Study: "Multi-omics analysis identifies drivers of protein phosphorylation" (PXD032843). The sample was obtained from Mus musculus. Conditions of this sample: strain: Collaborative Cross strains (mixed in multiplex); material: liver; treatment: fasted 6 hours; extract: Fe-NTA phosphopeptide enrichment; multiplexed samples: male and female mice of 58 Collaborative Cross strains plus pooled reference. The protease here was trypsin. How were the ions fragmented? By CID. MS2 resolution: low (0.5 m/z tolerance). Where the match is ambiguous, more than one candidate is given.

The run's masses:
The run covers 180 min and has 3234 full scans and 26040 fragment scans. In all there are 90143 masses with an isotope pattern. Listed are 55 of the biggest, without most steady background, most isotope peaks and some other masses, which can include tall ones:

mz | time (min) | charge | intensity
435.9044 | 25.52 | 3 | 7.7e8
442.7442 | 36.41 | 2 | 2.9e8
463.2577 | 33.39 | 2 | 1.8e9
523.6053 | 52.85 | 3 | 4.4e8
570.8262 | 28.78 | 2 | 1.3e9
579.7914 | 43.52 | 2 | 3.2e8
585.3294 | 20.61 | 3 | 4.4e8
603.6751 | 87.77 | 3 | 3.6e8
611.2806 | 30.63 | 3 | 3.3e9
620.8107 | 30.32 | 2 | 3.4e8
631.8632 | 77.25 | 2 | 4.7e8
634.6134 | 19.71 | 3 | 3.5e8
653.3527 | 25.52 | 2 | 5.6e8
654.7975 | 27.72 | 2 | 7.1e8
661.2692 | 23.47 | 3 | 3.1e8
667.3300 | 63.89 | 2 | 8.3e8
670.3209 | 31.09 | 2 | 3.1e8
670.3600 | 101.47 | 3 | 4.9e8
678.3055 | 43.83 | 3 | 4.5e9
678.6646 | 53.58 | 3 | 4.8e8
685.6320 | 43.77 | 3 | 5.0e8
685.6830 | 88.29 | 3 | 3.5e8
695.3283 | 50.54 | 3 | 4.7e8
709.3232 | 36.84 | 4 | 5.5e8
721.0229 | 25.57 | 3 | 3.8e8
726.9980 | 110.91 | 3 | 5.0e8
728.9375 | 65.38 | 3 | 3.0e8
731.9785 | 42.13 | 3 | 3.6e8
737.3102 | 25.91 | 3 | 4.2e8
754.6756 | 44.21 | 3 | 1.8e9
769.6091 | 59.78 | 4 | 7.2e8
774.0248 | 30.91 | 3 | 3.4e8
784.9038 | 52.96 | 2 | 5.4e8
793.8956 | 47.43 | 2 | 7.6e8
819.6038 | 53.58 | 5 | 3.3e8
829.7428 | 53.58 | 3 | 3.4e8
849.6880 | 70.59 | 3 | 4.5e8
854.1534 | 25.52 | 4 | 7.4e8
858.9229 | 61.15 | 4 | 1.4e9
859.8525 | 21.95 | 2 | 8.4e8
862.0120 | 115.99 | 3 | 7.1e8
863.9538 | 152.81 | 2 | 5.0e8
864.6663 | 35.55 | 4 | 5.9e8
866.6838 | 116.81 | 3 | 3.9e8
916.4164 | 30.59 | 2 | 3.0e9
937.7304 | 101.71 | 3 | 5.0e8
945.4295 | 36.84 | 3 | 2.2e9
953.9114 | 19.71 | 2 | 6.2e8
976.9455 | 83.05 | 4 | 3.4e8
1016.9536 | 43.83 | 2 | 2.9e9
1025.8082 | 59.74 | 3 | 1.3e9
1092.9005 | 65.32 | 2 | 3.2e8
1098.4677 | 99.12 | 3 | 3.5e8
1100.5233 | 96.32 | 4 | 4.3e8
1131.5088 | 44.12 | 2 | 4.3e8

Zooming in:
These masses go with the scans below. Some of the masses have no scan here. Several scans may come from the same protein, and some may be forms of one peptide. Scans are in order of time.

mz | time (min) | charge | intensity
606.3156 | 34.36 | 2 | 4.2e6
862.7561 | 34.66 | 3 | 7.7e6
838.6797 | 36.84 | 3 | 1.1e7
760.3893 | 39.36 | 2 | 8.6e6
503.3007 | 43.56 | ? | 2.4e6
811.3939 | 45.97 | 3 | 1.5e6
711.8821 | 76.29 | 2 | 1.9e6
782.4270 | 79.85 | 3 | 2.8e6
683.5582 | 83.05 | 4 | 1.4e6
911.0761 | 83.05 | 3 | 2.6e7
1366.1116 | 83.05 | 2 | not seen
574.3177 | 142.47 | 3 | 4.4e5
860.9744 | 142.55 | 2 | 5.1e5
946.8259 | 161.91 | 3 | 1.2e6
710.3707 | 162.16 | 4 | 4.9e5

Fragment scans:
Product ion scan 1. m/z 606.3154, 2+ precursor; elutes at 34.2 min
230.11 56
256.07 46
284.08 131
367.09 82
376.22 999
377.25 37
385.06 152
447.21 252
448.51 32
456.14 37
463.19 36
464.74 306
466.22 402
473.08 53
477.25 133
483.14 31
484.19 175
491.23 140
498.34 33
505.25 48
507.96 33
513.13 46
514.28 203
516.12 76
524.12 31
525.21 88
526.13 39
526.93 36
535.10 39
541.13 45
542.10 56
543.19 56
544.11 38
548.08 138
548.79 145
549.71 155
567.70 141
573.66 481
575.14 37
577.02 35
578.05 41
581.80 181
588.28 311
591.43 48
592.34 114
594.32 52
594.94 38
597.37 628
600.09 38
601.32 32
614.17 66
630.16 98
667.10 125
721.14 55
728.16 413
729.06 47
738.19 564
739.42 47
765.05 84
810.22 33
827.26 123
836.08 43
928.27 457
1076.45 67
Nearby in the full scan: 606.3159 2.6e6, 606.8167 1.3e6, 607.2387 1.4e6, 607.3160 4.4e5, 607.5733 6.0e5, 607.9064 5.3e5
Peaks accounted for:
- 256.07: a3
- 284.08: b3
- 367.09: b4-H2O
- 376.22: y1
- 377.25: y1 isotope
- 385.06: b4
- 447.21: y2
- 464.74: y6++
- 466.22: b5-H2O
- 484.19: b5
- 514.28: y7++
- 516.12: y3-H3PO4
- 549.71: y8++
- 597.37: p-H2O++
- 614.17: y3
- 630.16: y4-H3PO4
- 667.10: b7-H3PO4
- 728.16: y4
- 729.06: y4 isotope
- 738.19: b8-H3PO4
- 810.22: y5-NH3
- 827.26: y5
- 928.27: y6
Sequence: [+42.0106]-AAVTVNS[+79.9663]AK[+229.1629] (confidence 0.99)

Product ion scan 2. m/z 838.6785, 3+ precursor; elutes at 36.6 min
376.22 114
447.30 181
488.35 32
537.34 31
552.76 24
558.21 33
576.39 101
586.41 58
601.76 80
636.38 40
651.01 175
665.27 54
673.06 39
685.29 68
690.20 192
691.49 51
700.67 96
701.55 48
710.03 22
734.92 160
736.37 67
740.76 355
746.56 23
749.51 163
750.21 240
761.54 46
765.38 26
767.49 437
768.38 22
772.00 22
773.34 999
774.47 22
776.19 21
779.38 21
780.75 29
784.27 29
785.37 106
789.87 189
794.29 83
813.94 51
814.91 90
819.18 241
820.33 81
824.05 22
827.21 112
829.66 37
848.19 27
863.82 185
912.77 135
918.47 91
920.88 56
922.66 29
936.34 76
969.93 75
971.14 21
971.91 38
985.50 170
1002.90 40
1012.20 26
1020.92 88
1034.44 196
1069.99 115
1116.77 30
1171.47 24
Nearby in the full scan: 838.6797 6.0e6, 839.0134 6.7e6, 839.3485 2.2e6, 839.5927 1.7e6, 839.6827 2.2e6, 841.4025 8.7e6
Peaks accounted for:
- 376.22: y1
- 447.30: y2
- 537.34: b8-H3PO4++
- 576.39: y3
- 586.41: b8++
- 601.76: b9-H3PO4++
- 651.01: b9++
- 665.27: b4
- 685.29: b10-H3PO4++
- 690.20: y4
- 700.67: y15+++
- 750.21: b11-H3PO4++
- 789.87: b11-H2O++
- 819.18: y5
- 820.33: y5 isotope
- 863.82: b13-H3PO4++
- 912.77: b13++
- 918.47: y6
- 920.88: b14-H3PO4++
- 969.93: b14++
- 985.50: b15-H3PO4++ or y14-NH3++
- 1020.92: b16-H3PO4++
- 1034.44: b15++
- 1069.99: b16++
- 1171.47: b8
Sequence: [+229.1629]-GQLHGS[+79.9663]S[+79.9663]DES[+79.9663]EVENEAK[+229.1629] (confidence 0.95)

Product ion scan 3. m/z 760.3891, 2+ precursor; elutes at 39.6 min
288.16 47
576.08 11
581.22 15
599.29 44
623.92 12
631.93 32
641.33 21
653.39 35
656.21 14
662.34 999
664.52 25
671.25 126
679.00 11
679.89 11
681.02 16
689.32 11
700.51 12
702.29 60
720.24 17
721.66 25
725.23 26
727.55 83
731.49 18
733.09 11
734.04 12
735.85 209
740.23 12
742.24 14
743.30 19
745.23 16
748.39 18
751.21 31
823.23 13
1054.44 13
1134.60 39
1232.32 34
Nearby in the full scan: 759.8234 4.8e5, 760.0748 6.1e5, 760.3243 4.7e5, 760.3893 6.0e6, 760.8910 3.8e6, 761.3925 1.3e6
Peaks accounted for:
- 288.16: y2
- 653.39: b4-H2O
- 671.25: b4
- 1134.60: b9-H3PO4
- 1232.32: b9
Sequence: [+229.1629]-EIQAPAPT[+79.9663]DIR (confidence 0.50) or something else (confidence 0.50)

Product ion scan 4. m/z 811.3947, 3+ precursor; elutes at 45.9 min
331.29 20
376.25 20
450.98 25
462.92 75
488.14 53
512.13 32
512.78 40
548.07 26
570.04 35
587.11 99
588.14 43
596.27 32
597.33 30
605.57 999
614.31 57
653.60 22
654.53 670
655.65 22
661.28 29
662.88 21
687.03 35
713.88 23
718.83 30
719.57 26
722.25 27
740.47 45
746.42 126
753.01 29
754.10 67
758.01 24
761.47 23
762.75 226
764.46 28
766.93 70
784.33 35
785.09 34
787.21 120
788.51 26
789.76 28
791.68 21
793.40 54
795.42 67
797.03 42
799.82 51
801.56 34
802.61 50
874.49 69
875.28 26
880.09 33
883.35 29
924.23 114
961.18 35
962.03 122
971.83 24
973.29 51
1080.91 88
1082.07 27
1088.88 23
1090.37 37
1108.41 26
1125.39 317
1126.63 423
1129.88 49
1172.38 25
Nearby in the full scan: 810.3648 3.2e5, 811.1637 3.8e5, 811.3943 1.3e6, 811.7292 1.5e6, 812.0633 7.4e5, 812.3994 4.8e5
Peaks accounted for:
- 488.14: y4
- 587.11: y5
- 588.14: y5 isotope
- 605.57: b10-H3PO4++
- 654.53: b10++
- 661.28: b4
- 761.47: b13-H3PO4++
- 766.93: b12++
- 874.49: b15-H3PO4++
- 924.23: b16-H3PO4++ or b7-H3PO4
- 1080.91: b19-H3PO4++
- 1125.39: y10
Sequence: [+229.1629]-SSTRPPS[+79.9663]VADPQSPEVPTDR (confidence 0.85) or something else (confidence 0.15)

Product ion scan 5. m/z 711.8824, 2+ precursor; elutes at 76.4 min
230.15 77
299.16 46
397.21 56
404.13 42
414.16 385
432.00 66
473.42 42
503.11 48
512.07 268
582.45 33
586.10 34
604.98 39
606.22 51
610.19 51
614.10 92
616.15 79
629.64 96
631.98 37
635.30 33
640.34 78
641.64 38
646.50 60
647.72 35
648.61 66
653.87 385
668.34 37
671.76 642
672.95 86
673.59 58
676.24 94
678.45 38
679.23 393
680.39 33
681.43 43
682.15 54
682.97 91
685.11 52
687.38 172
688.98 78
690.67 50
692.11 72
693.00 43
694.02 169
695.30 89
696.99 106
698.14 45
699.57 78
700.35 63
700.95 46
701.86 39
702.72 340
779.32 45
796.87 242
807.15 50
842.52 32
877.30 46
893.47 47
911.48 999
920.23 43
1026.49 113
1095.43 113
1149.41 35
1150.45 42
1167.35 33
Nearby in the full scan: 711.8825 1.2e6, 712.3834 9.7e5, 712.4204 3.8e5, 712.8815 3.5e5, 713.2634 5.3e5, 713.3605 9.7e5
Peaks accounted for:
- 299.16: y3-H2O
- 397.21: b1
- 404.13: y4
- 414.16: b2-H3PO4
- 503.11: y5
- 512.07: b2
- 610.19: b4-H3PO4
- 616.15: y6
- 702.72: p-H2O++
- 779.32: a5
- 807.15: b5
- 893.47: y9-H2O
- 911.48: y9
- 920.23: b6
- 1026.49: y10
- 1150.45: b10-H3PO4
Sequence: [+229.1629]-S[+79.9663]DPVVIVSAAR (confidence 0.99)

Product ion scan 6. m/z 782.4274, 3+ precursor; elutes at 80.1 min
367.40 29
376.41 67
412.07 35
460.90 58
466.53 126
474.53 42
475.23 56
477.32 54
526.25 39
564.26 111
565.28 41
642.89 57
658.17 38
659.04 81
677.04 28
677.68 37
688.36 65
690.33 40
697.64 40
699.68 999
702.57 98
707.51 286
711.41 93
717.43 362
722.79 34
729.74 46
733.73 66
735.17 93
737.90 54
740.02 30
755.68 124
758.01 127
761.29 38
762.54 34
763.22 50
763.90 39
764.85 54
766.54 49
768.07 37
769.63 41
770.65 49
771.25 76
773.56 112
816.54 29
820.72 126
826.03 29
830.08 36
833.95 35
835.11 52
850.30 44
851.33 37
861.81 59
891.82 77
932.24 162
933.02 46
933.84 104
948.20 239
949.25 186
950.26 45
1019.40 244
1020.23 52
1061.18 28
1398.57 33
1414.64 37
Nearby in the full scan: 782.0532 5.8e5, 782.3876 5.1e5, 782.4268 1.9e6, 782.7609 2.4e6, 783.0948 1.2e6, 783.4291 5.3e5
Peaks accounted for:
- 477.32: y2
- 526.25: b3-H3PO4
- 564.26: y3
- 565.28: y3 isotope
- 658.17: b12-H3PO4++
- 699.68: y12++
- 707.51: b12++
- 755.68: b13++ or y13++
- 761.29: b5-NH3
- 850.30: b7-H3PO4
- 932.24: y7
- 948.20: b7
Sequence: [+229.1629]-RAS[+79.9663]GPGIPPAAEPSALSTK[+229.1629] (confidence 0.99)

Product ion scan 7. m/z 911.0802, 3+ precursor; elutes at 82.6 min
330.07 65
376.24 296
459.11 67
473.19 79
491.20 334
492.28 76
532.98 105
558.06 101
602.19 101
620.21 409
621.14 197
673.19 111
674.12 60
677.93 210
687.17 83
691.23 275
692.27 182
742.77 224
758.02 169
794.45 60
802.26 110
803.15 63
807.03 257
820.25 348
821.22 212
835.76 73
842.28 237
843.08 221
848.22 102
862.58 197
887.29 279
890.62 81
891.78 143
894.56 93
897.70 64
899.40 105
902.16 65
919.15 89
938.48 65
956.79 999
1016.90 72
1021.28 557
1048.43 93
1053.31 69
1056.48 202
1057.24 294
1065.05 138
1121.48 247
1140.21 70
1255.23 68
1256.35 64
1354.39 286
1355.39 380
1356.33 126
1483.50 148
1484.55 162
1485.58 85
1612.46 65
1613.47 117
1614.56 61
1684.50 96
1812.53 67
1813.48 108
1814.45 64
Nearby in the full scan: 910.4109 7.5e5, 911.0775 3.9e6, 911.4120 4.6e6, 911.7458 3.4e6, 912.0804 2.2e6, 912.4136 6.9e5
Peaks accounted for:
- 330.07: a2
- 376.24: y1
- 473.19: y2-H2O
- 491.20: y2
- 492.28: y2 isotope
- 602.19: y3-H2O
- 620.21: y3
- 621.14: y3 isotope
- 673.19: y4-H2O
- 674.12: y4-H2O isotope
- 677.93: b10++
- 691.23: y4
- 742.77: b11++
- 758.02: b12-H3PO4++
- 802.26: y5-H2O
- 803.15: y5-H2O isotope
- 807.03: b12++
- 820.25: y5
- 821.22: y5 isotope
- 842.28: b13++
- 897.70: b14-H2O++
- 956.79: b15++
- 1021.28: b16++
- 1048.43: y7
- 1056.48: b17++
- 1140.21: b8
- 1255.23: b9
- 1256.35: b9 isotope
- 1354.39: b10
- 1483.50: b11
- 1484.55: b11 isotope
- 1612.46: b12
- 1812.53: b14
Sequence: [+229.1629]-AGLEDS[+79.9663]EEDVEEAEVEAEDK[+229.1629] (confidence 0.99)

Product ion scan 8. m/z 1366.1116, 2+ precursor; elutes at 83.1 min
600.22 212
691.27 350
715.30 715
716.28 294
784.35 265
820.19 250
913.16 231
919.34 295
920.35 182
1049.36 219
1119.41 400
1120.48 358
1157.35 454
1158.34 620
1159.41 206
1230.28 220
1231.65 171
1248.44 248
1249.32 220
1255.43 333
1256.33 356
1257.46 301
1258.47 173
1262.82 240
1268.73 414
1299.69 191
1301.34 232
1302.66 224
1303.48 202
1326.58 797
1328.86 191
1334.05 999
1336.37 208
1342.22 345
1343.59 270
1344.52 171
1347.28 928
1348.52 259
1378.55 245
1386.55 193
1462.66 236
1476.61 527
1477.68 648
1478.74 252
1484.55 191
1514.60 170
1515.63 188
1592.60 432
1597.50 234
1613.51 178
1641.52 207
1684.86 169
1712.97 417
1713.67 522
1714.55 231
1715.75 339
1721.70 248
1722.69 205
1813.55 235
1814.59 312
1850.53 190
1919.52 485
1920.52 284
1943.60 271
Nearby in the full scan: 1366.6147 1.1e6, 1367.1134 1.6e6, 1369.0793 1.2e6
Same neutral mass as scan 7, at another charge and at about the same time. Shared peaks include that scan's b9, y4 and y5.
Peaks accounted for:
- 600.22: b4
- 691.27: y4
- 715.30: b5
- 716.28: b5 isotope
- 784.35: b6-H3PO4
- 820.19: y5
- 919.34: y6
- 920.35: y6 isotope
- 1119.41: y8
- 1120.48: y8 isotope
- 1157.35: b9-H3PO4
- 1248.44: y9
- 1249.32: y9 isotope
- 1255.43: b9
- 1336.37: b10-H2O
- 1476.61: y11
- 1514.60: b12-H3PO4
- 1515.63: b12-H3PO4 isotope
Sequence: [+229.1629]-AGLEDS[+79.9663]EEDVEEAEVEAEDK[+229.1629] (confidence 0.99)

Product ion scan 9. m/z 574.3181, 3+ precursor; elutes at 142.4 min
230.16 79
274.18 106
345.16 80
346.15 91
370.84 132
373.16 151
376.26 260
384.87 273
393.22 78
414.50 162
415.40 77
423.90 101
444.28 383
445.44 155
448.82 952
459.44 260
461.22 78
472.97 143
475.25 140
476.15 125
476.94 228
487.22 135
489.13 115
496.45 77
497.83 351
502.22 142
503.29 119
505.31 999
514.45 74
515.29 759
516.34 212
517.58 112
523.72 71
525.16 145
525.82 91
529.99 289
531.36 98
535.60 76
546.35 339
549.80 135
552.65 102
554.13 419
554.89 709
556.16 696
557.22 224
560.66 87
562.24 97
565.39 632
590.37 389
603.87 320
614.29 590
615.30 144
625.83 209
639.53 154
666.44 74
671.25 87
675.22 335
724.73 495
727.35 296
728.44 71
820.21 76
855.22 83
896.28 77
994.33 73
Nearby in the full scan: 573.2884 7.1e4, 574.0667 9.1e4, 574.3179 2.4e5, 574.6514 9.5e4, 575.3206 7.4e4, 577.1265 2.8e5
Peaks accounted for:
- 274.18: y2
- 373.16: y3
- 444.28: y4
- 445.44: y4 isotope
- 448.82: b7-H3PO4++
- 476.94: y9++
- 497.83: b7++
- 505.31: b8-H3PO4++
- 515.29: y5
- 516.34: y5 isotope
- 554.13: b8++
- 560.66: y10++
- 590.37: b10-H3PO4++
- 603.87: b9++
- 614.29: y6
- 615.30: y6 isotope
- 625.83: b11-H3PO4++
- 639.53: b10++
- 671.25: b5-H3PO4
- 675.22: b11++ or b12-H3PO4++
- 724.73: b12++
- 727.35: y7
- 728.44: y7 isotope
- 896.28: b7-H3PO4
- 994.33: b7
Sequence: [+229.1629]-ALMGS[+79.9663]PQLVAAVVR (confidence 0.99)

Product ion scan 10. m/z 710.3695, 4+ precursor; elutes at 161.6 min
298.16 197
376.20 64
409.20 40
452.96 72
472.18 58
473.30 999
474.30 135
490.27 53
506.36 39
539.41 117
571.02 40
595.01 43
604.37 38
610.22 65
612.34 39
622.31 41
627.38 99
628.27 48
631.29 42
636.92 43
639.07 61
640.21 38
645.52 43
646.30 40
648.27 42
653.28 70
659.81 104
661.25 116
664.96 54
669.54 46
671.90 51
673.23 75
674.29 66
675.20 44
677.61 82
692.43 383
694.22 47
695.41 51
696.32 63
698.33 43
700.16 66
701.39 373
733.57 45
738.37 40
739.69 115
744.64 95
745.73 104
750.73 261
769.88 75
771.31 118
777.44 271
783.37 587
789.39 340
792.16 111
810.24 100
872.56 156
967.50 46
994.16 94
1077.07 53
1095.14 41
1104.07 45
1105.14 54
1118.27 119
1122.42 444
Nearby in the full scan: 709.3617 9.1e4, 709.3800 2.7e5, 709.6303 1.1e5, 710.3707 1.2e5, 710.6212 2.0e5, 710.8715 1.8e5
Peaks accounted for:
- 376.20: y1
- 473.30: y2
- 474.30: y2 isotope
- 604.37: b11-H3PO4++
- 653.28: b11++
- 698.33: b13-H3PO4++
- 792.16: b6-H2O
- 810.24: b6
- 872.56: y14++
- 994.16: b8
Sequence: [+229.1629]-SAPS[+79.9663]SAPSTPLSTDAPEFLSIPK[+229.1629] (confidence 0.40) or [+229.1629]-SAPSS[+79.9663]APSTPLSTDAPEFLSIPK[+229.1629] (confidence 0.20) or [+229.1629]-S[+79.9663]APSSAPSTPLSTDAPEFLSIPK[+229.1629] (confidence 0.20) or [+229.1629]-SAPSSAPST[+79.9663]PLSTDAPEFLSIPK[+229.1629] (confidence 0.05) or something else (confidence 0.15)
The fragments leave the site open.

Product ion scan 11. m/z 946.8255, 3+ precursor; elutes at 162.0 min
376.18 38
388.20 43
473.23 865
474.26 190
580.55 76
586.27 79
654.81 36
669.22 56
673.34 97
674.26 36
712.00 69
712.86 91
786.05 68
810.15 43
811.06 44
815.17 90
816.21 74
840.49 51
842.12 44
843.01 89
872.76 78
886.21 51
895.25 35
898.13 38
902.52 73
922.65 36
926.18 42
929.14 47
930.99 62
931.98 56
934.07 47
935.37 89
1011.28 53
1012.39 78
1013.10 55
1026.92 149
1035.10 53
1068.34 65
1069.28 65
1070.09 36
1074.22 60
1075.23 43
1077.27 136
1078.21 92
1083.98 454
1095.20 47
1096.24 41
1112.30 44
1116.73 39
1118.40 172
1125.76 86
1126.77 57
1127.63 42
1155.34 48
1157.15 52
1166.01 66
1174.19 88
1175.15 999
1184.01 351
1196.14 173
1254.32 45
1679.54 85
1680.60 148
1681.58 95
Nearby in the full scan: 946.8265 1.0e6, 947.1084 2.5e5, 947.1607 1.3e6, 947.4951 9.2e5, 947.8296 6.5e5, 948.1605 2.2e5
Peaks accounted for:
- 376.18: y1
- 388.20: b2
- 473.23: y2
- 474.26: y2 isotope
- 586.27: y3
- 673.34: y4
- 674.26: y4 isotope
- 810.15: b6
- 815.17: y13-H2O++ or y13-NH3++
- 1026.92: b18++
- 1077.27: b9-H2O
- 1083.98: b19++
- 1095.20: b9
- 1096.24: b9 isotope
- 1118.40: b20-H2O++ or b20-NH3++
- 1184.01: b21++
- 1679.54: b15
Sequence: [+229.1629]-SAPSS[+79.9663]APSTPLSTDAPEFLSIPK[+229.1629] (confidence 0.45) or [+229.1629]-SAPS[+79.9663]SAPSTPLSTDAPEFLSIPK[+229.1629] (confidence 0.40) or [+229.1629]-SAPSSAPST[+79.9663]PLSTDAPEFLSIPK[+229.1629] (confidence 0.05)
The fragments leave the site open.

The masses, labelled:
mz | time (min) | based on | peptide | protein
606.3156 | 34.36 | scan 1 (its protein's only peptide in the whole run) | [+42.0106]-AAVTVNS[+79.9663]AK[+229.1629] | Mthfs (rests on one peptide)
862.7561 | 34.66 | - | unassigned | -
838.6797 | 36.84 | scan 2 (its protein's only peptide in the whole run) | [+229.1629]-GQLHGS[+79.9663]S[+79.9663]DES[+79.9663]EVENEAK[+229.1629] | Utp18 (rests on one peptide)
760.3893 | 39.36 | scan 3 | [+229.1629]-EIQAPAPT[+79.9663]DIR (uncertain) | Rrp9, if the peptide is right
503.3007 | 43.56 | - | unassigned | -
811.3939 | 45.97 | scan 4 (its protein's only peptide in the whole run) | [+229.1629]-SSTRPPS[+79.9663]VADPQSPEVPTDR | Wbp1l (rests on one peptide)
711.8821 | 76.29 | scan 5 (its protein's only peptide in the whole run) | [+229.1629]-S[+79.9663]DPVVIVSAAR | Acat2 (rests on one peptide)
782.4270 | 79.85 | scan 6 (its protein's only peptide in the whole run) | [+229.1629]-RAS[+79.9663]GPGIPPAAEPSALSTK[+229.1629] | Erbb3 (rests on one peptide)
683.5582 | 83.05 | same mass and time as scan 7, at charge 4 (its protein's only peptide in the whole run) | [+229.1629]-AGLEDS[+79.9663]EEDVEEAEVEAEDK[+229.1629] | Tubb1 (rests on one peptide)
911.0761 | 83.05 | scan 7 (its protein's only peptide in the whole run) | [+229.1629]-AGLEDS[+79.9663]EEDVEEAEVEAEDK[+229.1629] | Tubb1 (rests on one peptide)
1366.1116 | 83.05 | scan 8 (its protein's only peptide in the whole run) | [+229.1629]-AGLEDS[+79.9663]EEDVEEAEVEAEDK[+229.1629] | Tubb1 (rests on one peptide)
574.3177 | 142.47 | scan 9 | [+229.1629]-ALMGS[+79.9663]PQLVAAVVR | Jup
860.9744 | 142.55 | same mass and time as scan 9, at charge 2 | [+229.1629]-ALMGS[+79.9663]PQLVAAVVR | Jup
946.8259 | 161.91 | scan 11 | [+229.1629]-SAPSS[+79.9663]APSTPLSTDAPEFLSIPK[+229.1629] (site uncertain) | Pitpnc1
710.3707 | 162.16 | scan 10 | [+229.1629]-SAPS[+79.9663]SAPSTPLSTDAPEFLSIPK[+229.1629] (site uncertain) | Pitpnc1